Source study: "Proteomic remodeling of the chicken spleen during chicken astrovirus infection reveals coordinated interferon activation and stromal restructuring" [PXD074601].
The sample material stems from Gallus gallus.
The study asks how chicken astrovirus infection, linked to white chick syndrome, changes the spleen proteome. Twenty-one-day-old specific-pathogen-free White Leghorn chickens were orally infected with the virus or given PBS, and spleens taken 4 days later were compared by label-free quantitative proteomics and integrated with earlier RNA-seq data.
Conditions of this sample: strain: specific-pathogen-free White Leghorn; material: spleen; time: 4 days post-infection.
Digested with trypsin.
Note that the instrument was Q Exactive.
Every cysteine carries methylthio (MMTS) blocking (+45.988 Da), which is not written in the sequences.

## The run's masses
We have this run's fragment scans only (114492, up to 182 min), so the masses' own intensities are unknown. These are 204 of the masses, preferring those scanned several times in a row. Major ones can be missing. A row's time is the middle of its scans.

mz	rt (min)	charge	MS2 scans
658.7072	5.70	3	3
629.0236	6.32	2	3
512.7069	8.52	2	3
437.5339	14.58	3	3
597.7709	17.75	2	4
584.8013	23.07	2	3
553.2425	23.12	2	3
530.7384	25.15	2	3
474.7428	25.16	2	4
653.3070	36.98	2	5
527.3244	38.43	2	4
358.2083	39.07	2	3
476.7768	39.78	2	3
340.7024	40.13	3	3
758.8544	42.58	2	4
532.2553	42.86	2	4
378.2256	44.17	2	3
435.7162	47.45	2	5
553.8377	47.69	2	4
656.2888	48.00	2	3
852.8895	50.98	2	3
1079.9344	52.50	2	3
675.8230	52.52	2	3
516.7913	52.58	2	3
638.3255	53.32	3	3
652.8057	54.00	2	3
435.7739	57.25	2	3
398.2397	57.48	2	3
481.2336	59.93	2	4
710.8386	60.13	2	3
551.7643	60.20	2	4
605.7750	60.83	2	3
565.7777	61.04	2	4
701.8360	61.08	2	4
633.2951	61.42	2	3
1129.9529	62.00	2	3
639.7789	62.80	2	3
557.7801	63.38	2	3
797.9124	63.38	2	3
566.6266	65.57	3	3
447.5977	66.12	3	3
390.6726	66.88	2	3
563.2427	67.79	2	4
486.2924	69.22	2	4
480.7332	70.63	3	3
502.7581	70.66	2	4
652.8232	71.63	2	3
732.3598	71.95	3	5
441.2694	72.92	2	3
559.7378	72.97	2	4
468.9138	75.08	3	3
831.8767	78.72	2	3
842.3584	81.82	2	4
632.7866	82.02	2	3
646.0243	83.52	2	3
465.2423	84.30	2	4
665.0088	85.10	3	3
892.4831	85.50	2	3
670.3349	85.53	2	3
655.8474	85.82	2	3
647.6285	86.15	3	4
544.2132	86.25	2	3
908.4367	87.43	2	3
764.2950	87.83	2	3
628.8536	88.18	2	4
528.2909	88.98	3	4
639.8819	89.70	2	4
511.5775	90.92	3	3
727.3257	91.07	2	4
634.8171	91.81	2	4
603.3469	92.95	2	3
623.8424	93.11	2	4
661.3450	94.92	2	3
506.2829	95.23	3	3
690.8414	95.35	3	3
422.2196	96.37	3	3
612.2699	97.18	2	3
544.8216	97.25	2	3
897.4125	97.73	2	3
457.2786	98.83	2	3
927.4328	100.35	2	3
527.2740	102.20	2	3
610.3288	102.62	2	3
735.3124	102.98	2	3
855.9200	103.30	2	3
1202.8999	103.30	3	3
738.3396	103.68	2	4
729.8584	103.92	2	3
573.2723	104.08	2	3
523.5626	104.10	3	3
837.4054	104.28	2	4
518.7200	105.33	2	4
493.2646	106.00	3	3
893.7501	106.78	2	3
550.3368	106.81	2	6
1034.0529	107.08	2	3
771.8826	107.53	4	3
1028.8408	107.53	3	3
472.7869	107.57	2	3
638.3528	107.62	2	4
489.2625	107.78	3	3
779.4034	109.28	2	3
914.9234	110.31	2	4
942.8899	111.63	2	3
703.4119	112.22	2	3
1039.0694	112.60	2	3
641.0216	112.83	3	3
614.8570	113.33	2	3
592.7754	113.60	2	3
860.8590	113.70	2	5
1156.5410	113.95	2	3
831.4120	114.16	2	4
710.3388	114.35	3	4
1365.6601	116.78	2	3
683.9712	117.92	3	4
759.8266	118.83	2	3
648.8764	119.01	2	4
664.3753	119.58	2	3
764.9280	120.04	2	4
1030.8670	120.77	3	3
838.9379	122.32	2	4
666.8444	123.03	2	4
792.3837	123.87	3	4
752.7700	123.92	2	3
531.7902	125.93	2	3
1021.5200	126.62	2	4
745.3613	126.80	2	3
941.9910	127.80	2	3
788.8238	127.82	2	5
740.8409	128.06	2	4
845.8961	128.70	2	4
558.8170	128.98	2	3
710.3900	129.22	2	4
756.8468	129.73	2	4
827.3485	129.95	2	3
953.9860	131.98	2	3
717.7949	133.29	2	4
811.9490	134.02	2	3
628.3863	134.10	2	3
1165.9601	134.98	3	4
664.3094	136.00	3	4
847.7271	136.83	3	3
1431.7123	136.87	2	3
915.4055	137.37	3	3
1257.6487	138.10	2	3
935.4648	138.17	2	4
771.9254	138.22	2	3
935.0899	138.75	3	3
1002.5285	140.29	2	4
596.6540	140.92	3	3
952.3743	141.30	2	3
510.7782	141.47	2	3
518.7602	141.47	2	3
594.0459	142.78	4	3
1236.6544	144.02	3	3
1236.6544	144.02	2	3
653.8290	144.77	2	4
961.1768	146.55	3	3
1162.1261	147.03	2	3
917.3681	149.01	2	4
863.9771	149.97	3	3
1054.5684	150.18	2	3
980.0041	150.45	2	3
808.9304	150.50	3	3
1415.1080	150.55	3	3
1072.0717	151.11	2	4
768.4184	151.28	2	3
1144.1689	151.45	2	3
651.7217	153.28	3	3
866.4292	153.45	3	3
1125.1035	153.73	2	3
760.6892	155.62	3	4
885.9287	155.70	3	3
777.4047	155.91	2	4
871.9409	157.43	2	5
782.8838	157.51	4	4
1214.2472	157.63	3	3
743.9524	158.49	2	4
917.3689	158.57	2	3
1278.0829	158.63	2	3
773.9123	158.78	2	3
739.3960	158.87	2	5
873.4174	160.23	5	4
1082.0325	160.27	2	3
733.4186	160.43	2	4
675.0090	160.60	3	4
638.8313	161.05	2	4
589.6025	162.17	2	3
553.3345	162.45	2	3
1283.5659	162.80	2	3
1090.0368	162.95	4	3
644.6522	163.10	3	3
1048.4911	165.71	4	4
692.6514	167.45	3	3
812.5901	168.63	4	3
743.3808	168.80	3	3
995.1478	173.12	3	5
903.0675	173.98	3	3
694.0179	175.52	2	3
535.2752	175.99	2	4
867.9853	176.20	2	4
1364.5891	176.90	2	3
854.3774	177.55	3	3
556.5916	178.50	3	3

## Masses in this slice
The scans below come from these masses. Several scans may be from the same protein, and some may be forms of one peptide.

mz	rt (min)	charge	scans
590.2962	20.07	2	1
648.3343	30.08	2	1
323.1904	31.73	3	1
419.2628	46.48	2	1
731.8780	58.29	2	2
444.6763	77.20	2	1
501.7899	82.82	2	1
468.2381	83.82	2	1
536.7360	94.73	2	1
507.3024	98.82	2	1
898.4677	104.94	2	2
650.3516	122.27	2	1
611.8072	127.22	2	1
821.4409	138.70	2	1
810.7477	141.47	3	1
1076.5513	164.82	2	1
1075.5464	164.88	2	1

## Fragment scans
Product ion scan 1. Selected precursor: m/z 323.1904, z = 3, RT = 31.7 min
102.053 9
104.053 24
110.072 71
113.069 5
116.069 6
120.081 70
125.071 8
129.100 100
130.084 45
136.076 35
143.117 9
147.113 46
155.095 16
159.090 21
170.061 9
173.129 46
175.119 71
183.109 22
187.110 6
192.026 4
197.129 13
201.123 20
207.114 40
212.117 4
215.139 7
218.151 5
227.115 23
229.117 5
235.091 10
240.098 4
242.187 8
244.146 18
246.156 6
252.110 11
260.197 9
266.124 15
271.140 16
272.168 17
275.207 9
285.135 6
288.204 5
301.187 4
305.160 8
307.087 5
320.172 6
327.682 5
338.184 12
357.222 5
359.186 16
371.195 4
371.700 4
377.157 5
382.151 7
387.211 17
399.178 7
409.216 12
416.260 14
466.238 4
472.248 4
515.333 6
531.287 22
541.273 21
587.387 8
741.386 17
Possible peptides:
- IISLHQEK: 60%
Protein: Leucyl-cystinyl aminopeptidase (LNPEP, A0A8V0YL83), if the peptide is right
Assignments: {"y1": 147.113, "y4": 541.273, "y4++": 271.140, "y5++": 327.682, "y6": 741.386, "y6++": 371.195, "y1-NH3": 130.084, "internal-SLH-H2O": 320.172, "internal-SLH": 338.184, "internal-SLHQ": 466.238, "imm. H": 110.072}

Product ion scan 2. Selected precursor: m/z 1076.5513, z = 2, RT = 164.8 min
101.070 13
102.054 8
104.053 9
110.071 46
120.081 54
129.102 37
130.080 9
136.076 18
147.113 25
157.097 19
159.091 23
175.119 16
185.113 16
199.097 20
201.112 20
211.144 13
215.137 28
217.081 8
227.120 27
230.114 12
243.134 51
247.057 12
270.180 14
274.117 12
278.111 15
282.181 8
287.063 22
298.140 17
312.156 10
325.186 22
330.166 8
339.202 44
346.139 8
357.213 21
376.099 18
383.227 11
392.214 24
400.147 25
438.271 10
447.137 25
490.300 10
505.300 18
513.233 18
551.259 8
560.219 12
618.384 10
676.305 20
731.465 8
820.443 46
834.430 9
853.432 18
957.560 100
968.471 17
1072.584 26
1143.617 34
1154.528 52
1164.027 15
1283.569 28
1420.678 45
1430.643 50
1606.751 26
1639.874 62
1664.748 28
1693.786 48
Possible peptides:
- GVLSVSWCQADPELLLSSAK with an M+3 precursor: 90%
Protein: Protein transport protein Sec31A (SEC31B, A0A8V0ZFZ7)
Assignments: {"y1": 147.113, "y4": 392.214, "y5": 505.300, "y6": 618.384, "y7": 731.465, "y9": 957.560, "y10": 1072.584, "y11": 1143.617, "y13": 1420.678, "y14": 1606.751, "y15": 1693.786, "b2": 157.097, "b3": 270.180, "b4": 357.213, "b4-H2O": 339.202, "b5-H2O": 438.271, "a2": 129.102, "imm. Q": 101.070, "imm. E": 102.054, "imm. W": 159.091}

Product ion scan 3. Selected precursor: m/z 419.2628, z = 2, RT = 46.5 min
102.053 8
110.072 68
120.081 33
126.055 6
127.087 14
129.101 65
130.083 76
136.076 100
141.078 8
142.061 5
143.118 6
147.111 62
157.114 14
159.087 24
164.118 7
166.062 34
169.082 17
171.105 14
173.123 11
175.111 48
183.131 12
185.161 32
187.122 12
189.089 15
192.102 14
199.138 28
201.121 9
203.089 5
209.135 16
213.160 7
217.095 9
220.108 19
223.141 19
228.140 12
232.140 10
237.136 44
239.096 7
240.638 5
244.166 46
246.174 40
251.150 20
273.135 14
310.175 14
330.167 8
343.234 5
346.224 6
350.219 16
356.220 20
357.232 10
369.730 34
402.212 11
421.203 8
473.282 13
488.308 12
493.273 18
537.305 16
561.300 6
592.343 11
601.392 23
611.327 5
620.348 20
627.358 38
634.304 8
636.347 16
Possible peptides:
- VHLLEVK: 98%
Protein: Leucyl-cystinyl aminopeptidase (LNPEP, A0A8V0YL83)
Assignments: {"y1": 147.111, "y4": 488.308, "y5": 601.392, "y6++": 369.730, "b2": 237.136, "b3": 350.219, "b5": 592.343, "y1-H2O": 129.101, "internal-LLE": 356.220, "imm. H": 110.072}

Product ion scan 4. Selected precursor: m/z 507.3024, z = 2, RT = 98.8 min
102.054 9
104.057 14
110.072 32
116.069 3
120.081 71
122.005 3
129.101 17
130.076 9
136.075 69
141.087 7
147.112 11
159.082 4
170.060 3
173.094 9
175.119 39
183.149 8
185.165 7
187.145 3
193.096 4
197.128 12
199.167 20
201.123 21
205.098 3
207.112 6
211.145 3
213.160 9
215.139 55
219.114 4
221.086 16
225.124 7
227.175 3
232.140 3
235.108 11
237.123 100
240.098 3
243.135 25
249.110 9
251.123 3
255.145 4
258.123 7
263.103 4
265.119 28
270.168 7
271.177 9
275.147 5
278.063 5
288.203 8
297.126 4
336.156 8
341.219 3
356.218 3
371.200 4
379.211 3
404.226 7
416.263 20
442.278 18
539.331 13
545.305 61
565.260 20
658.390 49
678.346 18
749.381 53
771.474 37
Possible peptides:
- ELLIEQLR: 85%
- ELLLEQLR: 10%
Mass alone cannot separate the I and L versions.
Protein: Protein transport protein Sec31A (SEC31B, A0A8V0ZFZ7)
Assignments (best match): {"y1": 175.119, "y2": 288.203, "y3": 416.263, "y4": 545.305, "y5": 658.390, "y6": 771.474, "b2": 243.135, "b3": 356.218, "y2-NH3": 271.177, "b2-H2O": 225.124, "a1": 102.054, "a2": 215.139}

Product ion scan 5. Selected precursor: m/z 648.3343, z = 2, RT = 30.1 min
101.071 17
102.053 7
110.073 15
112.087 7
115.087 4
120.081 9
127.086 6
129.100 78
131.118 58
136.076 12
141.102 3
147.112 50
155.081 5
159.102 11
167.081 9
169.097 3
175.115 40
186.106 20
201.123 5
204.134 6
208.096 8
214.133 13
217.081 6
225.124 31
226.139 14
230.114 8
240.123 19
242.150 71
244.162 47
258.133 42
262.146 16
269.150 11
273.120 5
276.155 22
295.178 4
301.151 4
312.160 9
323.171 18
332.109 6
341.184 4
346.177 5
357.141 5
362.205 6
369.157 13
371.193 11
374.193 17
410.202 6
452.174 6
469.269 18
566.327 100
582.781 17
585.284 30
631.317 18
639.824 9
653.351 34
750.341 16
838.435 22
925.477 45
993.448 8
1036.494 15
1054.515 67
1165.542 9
Possible peptides:
- LQESGQSPPGAPK: 99%
Protein: Protein transport protein Sec31A (SEC31B, A0A8V0ZFZ7)
Assignments: {"y1": 147.112, "y2": 244.162, "y5": 469.269, "y6": 566.327, "y7": 653.351, "y9": 838.435, "y10": 925.477, "y11": 1054.515, "b2": 242.150, "b3": 371.193, "y11-H2O": 1036.494, "y12-NH3": 1165.542, "y12-H2O++": 582.781, "b2-NH3": 225.124, "prec-NH3++": 639.824, "internal-PG-CO": 127.086, "internal-AP-CO": 141.102, "internal-PG": 155.081, "internal-AP": 169.097, "internal-ES": 217.081, "internal-SGQ": 273.120, "internal-PPGA": 323.171, "internal-QSPP": 410.202, "imm. Q": 101.071}

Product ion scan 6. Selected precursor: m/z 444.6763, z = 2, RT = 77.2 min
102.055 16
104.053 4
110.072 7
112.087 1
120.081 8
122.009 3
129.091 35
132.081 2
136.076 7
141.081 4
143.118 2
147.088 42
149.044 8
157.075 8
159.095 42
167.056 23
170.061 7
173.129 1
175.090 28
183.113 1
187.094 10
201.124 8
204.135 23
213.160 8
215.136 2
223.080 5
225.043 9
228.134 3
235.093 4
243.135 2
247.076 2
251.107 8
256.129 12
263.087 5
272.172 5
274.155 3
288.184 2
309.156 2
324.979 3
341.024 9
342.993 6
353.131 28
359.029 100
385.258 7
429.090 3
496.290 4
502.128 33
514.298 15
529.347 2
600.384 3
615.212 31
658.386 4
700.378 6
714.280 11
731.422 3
Possible peptides:
- SSVLCCGK: 99%
Protein: Large ribosomal subunit protein eL19 (Q6EE39)
Assignments: {"y2": 204.135, "y3": 353.131, "y4": 502.128, "y5": 615.212, "y6": 714.280, "b3-H2O": 256.129}

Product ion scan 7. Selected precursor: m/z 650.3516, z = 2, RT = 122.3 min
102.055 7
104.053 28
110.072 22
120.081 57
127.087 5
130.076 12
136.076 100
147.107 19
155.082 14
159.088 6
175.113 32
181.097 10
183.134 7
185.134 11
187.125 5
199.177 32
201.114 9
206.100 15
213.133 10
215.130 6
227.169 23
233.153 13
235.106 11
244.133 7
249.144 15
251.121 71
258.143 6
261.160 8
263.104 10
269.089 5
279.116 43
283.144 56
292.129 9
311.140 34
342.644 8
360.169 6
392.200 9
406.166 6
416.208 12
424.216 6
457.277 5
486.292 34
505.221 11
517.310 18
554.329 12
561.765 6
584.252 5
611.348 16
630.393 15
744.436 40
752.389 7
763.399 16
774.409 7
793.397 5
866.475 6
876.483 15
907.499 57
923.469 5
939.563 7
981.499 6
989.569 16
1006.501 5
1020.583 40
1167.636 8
Possible peptides:
- MFLYNLTLQR with an M+1 precursor: 90%
Assignments: {"y4": 517.310, "y5": 630.393, "y6": 744.436, "y7": 907.499, "y8": 1020.583, "b2": 279.116, "b3": 392.200, "a2": 251.121, "internal-FL": 261.160, "imm. M": 104.053, "imm. F": 120.081, "imm. Y": 136.076}
Probably mixed in: ILCFYGPPGVGK (2+), giving y5 457.277, y6 554.329, y7 611.348, y8 774.409

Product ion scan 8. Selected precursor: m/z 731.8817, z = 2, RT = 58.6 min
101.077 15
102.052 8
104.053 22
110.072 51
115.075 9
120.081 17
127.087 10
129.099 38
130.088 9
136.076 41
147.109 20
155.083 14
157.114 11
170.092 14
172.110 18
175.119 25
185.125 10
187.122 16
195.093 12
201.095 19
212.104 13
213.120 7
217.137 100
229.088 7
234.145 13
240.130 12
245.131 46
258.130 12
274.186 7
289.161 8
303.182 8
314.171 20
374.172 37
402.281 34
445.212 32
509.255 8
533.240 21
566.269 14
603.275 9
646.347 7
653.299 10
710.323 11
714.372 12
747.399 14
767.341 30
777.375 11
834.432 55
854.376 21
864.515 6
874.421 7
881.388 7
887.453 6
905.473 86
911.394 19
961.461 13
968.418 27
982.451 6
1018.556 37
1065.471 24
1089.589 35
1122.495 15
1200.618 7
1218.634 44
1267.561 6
Possible peptides:
- MIEALASTEDVRK: 99%
Protein: Leucyl-cystinyl aminopeptidase (LNPEP, A0A8V0YL83)
Assignments: {"y3": 402.281, "y5": 646.347, "y6": 747.399, "y7": 834.432, "y8": 905.473, "y9": 1018.556, "y10": 1089.589, "y11": 1218.634, "b2": 245.131, "b3": 374.172, "b4": 445.212, "y1-NH3": 130.088, "y8-H2O": 887.453, "y11-H2O": 1200.618, "a2": 217.137, "internal-IEA": 314.171, "imm. M": 104.053}
Probably mixed in: NMGGPYGGGNYGPGGSGGSGGYGGR (3+), giving y1 175.119, y3 289.161, y6 566.269, y7 653.299, y8 710.323, y9 767.341, y10 854.376, y11 911.394, y12 968.418, y13 1065.471, y14 1122.495

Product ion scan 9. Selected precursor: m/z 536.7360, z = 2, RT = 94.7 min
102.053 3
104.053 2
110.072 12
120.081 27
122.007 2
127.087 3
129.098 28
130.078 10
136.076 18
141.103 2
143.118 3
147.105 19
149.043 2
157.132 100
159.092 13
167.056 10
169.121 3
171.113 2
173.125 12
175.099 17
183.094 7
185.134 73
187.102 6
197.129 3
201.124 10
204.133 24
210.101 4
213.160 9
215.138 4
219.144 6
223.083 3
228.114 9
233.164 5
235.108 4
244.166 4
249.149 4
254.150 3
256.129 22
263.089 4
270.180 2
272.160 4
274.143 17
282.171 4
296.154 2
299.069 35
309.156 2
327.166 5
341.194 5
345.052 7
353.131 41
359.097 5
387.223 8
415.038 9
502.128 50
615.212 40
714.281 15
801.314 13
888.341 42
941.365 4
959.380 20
Compared with scan 6, this peptide measures about 184.12 Da heavier. Shared peaks include scan 6's y2, y3, y4, y5 and y6.
Possible peptides:
- LASSVLCCGK: 99%
Protein: Large ribosomal subunit protein eL19 (Q6EE39)
Assignments: {"y2": 204.133, "y3": 353.131, "y4": 502.128, "y5": 615.212, "y6": 714.281, "y7": 801.314, "y8": 888.341, "y9": 959.380, "b3": 272.160, "y9-H2O": 941.365, "b3-H2O": 254.150, "a2": 157.132, "a3": 244.166, "internal-VL": 213.160, "internal-LC": 263.089, "internal-SSVL": 387.223}

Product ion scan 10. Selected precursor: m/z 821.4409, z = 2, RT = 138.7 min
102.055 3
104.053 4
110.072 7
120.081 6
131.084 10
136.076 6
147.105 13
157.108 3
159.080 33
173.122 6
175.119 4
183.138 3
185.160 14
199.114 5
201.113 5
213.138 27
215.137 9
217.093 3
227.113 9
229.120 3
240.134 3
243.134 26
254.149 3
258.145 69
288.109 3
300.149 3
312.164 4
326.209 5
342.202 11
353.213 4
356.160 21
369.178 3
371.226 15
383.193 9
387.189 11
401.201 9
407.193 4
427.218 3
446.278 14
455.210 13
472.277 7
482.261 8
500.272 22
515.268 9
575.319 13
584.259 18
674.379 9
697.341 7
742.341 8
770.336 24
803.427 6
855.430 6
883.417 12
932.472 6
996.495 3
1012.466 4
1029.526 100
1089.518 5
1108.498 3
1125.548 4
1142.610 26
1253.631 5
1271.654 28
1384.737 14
Possible peptides:
- SAVIELPEEVEWIK: 99%
Protein: Leucyl-cystinyl aminopeptidase (LNPEP, A0A8V0YL83)
Assignments: {"y3": 446.278, "y4": 575.319, "y6": 803.427, "y7": 932.472, "y8": 1029.526, "y8++": 515.268, "y9": 1142.610, "y10": 1271.654, "y11": 1384.737, "b3": 258.145, "b4": 371.226, "b5": 500.272, "y10-H2O": 1253.631, "b3-H2O": 240.134, "b5-H2O": 482.261, "a5": 472.277, "internal-EV": 229.120, "internal-IE": 243.134, "internal-VIE": 342.202, "internal-PEEVE": 584.259, "internal-PEEVEW": 770.336, "imm. E": 102.055}

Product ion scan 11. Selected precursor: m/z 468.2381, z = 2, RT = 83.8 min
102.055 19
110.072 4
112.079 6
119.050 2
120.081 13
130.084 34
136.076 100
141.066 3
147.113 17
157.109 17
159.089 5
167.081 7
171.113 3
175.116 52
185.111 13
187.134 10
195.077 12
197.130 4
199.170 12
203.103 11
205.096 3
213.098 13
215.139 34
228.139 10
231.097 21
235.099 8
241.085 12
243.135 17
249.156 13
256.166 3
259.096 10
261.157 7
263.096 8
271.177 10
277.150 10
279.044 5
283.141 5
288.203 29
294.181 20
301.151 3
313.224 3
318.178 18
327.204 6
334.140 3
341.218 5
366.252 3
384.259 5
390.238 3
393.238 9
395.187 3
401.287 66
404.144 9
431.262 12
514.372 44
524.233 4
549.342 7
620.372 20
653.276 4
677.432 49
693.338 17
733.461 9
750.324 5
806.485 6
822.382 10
Possible peptides:
- IECLLGNK: 99%
Protein: Leucyl-cystinyl aminopeptidase (LNPEP, A0A8V0YL83)
Assignments: {"y1": 147.113, "y2": 261.157, "y3": 318.178, "y4": 431.262, "y6": 693.338, "y7": 822.382, "b2": 243.135, "y1-NH3": 130.084, "y3-NH3": 301.151, "a2": 215.139, "imm. E": 102.055}

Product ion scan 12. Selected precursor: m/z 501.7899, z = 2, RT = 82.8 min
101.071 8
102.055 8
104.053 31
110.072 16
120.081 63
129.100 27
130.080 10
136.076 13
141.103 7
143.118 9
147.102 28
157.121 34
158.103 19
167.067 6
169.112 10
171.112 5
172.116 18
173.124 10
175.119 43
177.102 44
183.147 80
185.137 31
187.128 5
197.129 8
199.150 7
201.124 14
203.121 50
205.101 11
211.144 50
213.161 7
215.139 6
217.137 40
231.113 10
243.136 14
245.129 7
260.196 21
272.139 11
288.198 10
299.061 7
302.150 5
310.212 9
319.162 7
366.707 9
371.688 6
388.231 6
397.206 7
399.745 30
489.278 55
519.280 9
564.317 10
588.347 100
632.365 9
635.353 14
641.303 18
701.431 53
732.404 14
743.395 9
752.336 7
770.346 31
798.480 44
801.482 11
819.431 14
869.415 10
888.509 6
Possible peptides:
- GFPLVTVNR: 99%
Protein: Leucyl-cystinyl aminopeptidase (LNPEP, A0A8V0YL83)
Assignments: {"y1": 175.119, "y3": 388.231, "y4": 489.278, "y5": 588.347, "y6": 701.431, "y7": 798.480, "y7++": 399.745, "b3": 302.150, "y2-NH3": 272.139, "a2": 177.102, "internal-PLV": 310.212, "imm. F": 120.081}
Probably mixed in: ALSPAFELR (2+), giving y4 564.317, y5 635.353, y6 732.404, y7 819.431

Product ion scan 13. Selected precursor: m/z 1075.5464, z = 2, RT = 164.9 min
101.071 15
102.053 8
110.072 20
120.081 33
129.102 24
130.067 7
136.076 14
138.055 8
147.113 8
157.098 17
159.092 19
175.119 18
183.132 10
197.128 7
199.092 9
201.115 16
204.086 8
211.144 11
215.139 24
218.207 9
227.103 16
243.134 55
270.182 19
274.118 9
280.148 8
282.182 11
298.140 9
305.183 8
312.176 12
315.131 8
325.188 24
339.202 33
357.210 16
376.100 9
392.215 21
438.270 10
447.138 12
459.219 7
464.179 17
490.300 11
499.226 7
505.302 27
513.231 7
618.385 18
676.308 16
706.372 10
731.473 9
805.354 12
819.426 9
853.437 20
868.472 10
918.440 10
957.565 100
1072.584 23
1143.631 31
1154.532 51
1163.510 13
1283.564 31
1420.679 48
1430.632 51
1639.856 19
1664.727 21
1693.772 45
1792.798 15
Possible peptides:
- GVLSVSWCQADPELLLSSAK with an M+1 precursor: 90%
Protein: Protein transport protein Sec31A (SEC31B, A0A8V0ZFZ7)
Assignments: {"y1": 147.113, "y3": 305.183, "y4": 392.215, "y5": 505.302, "y6": 618.385, "y7": 731.473, "y9": 957.565, "y10": 1072.584, "y11": 1143.631, "y13": 1420.679, "y15": 1693.772, "b2": 157.098, "b3": 270.182, "b4": 357.210, "b4-H2O": 339.202, "b5-H2O": 438.270, "a2": 129.102, "internal-QAD": 315.131, "imm. Q": 101.071, "imm. W": 159.092}

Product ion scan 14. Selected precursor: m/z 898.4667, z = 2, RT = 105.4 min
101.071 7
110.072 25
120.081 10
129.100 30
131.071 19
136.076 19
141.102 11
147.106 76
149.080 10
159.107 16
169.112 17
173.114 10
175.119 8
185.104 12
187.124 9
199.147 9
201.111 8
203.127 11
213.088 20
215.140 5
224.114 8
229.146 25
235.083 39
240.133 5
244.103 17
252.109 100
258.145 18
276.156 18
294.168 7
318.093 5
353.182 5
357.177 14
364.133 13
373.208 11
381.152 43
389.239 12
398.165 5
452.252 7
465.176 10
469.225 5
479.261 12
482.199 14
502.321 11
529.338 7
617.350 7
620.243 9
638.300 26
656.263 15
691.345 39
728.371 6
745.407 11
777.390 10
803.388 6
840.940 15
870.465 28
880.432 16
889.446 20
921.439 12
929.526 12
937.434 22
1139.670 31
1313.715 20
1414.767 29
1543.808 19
Possible peptides:
- NHETSSPLALQDLIEK with an M+1 precursor: 99%
Protein: Protein transport protein Sec31A (SEC31B, A0A8V0ZFZ7)
Assignments: {"y2": 276.156, "y3": 389.239, "y4": 502.321, "y5": 617.350, "y6": 745.407, "y8": 929.526, "y10": 1139.670, "y12": 1313.715, "y13": 1414.767, "y14": 1543.808, "y15++": 840.940, "b2": 252.109, "b3": 381.152, "b4": 482.199, "b6": 656.263, "b9": 937.434, "b9++": 469.225, "y1-H2O": 129.100, "y2-H2O": 258.145, "y6-NH3": 728.371, "b2-NH3": 235.083, "b4-NH3": 465.176, "b12-H2O++": 638.300, "a2": 224.114, "prec-NH3++": 889.446, "internal-LQD": 357.177, "imm. Q": 101.071, "imm. H": 110.072}

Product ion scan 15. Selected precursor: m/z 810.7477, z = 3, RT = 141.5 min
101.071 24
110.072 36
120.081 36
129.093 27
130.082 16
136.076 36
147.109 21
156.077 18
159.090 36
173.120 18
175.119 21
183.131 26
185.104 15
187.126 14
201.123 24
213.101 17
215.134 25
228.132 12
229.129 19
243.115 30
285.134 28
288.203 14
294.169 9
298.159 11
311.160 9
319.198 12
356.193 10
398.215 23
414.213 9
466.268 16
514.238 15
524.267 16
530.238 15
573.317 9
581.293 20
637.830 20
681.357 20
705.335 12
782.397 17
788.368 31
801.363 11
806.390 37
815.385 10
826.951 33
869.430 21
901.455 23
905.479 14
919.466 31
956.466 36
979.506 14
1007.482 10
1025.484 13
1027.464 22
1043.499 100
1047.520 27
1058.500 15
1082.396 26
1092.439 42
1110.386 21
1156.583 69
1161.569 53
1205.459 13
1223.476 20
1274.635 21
Possible peptides:
- FHLGSYTIQNIISSSTSQFATK: 99%
Protein: Leucyl-cystinyl aminopeptidase (LNPEP, A0A8V0YL83)
Assignments: {"y3": 319.198, "y4": 466.268, "y6": 681.357, "y7": 782.397, "y8": 869.430, "y9": 956.466, "y10": 1043.499, "y11": 1156.583, "b2": 285.134, "b3": 398.215, "b6": 705.335, "b7": 806.390, "b8": 919.466, "b9": 1047.520, "b9++": 524.267, "b10": 1161.569, "b10++": 581.293, "b11++": 637.830, "y10-H2O": 1025.484, "b7-H2O": 788.368, "b8-H2O": 901.455, "internal-IS": 201.123, "internal-IQN": 356.193, "imm. Q": 101.071, "imm. H": 110.072, "imm. F": 120.081, "imm. Y": 136.076}

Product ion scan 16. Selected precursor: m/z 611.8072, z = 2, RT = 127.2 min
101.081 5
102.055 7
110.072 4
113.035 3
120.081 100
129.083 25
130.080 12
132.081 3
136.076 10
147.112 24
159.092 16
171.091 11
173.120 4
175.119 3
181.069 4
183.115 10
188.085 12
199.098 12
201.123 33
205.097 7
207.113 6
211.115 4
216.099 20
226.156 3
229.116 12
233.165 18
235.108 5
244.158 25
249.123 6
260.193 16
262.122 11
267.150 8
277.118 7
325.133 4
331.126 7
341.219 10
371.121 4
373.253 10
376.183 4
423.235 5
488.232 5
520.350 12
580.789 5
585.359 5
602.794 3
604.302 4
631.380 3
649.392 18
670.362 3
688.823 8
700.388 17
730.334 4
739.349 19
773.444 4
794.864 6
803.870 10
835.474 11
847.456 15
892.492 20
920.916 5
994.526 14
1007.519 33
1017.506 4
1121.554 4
Possible peptides:
- TNDGWEFLLK: 99%
Protein: Leucyl-cystinyl aminopeptidase (LNPEP, A0A8V0YL83)
Assignments: {"y1": 147.112, "y2": 260.193, "y4": 520.350, "y5": 649.392, "y6": 835.474, "y7": 892.492, "y8": 1007.519, "y9": 1121.554, "b2": 216.099, "b3": 331.126, "y5-H2O": 631.380, "b4-NH3": 371.121, "prec-H2O++": 602.794, "internal-EF-CO": 249.123, "internal-EF": 277.118, "imm. E": 102.055, "imm. F": 120.081, "imm. W": 159.092}

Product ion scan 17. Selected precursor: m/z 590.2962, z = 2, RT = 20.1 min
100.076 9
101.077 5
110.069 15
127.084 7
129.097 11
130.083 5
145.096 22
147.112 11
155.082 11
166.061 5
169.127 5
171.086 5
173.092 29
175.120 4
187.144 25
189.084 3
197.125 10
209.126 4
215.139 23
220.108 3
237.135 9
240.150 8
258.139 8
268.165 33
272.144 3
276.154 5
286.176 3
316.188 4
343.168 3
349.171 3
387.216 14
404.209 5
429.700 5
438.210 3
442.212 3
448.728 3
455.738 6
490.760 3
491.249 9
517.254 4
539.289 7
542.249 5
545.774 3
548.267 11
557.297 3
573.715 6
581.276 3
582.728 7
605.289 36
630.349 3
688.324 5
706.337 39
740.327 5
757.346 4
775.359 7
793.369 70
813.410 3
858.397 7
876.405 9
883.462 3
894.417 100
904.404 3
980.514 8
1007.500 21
Possible peptides:
- ATITSTGGSQEK: 99%
Protein: Leucyl-cystinyl aminopeptidase (LNPEP, A0A8V0YL83)
Assignments: {"y1": 147.112, "y2": 276.154, "y3": 404.209, "y4": 491.249, "y5": 548.267, "y6": 605.289, "y7": 706.337, "y8": 793.369, "y9": 894.417, "y10": 1007.500, "b2": 173.092, "b3": 286.176, "y7-H2O": 688.324, "y8-H2O": 775.359, "y9-H2O": 876.405, "y11-H2O++": 545.774, "b2-H2O": 155.082, "b3-H2O": 268.165, "b6-H2O": 557.297, "a2": 145.096, "internal-TI-CO": 187.144, "internal-TI": 215.139, "internal-TIT": 316.188}

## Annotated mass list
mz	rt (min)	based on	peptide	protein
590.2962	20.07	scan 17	ATITSTGGSQEK	LNPEP
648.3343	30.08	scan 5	LQESGQSPPGAPK	SEC31B
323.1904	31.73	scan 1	IISLHQEK (uncertain)	LNPEP, if the peptide is right
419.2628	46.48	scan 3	VHLLEVK	LNPEP
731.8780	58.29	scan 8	MIEALASTEDVRK	LNPEP
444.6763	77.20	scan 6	SSVLCCGK	Large ribosomal subunit protein eL19 (Q6EE39)
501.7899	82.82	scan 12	GFPLVTVNR	LNPEP
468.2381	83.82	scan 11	IECLLGNK	LNPEP
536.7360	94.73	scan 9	LASSVLCCGK	Large ribosomal subunit protein eL19 (Q6EE39)
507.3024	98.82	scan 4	ELLIEQLR	SEC31B
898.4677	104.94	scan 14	NHETSSPLALQDLIEK with an M+1 precursor	SEC31B
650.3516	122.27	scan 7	MFLYNLTLQR with an M+1 precursor	-
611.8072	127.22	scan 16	TNDGWEFLLK	LNPEP
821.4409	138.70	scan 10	SAVIELPEEVEWIK	LNPEP
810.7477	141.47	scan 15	FHLGSYTIQNIISSSTSQFATK	LNPEP
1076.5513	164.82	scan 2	GVLSVSWCQADPELLLSSAK with an M+3 precursor	SEC31B
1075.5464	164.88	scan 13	GVLSVSWCQADPELLLSSAK with an M+1 precursor	SEC31B

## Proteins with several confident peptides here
- Scans 2, 4, 5, 13 and 14: 4 peptides of Protein transport protein Sec31A (SEC31B, A0A8V0ZFZ7). These scans cover residues 261-280, 705-720, 773-780 and 1078-1090 of its 1217 residues.
- Scans 3, 8, 10, 11, 12, 15, 16 and 17: 8 peptides of Leucyl-cystinyl aminopeptidase (LNPEP, A0A8V0YL83). These scans cover residues 229-240, 625-633, 688-701, 804-811, 879-888, 902-914 and 965-993 of its 1034 residues. Scan 1 may belong here too.
- Scans 6 and 9: 2 peptides of Large ribosomal subunit protein eL19 (Q6EE39). These scans cover residues 2-11 of its 174 residues.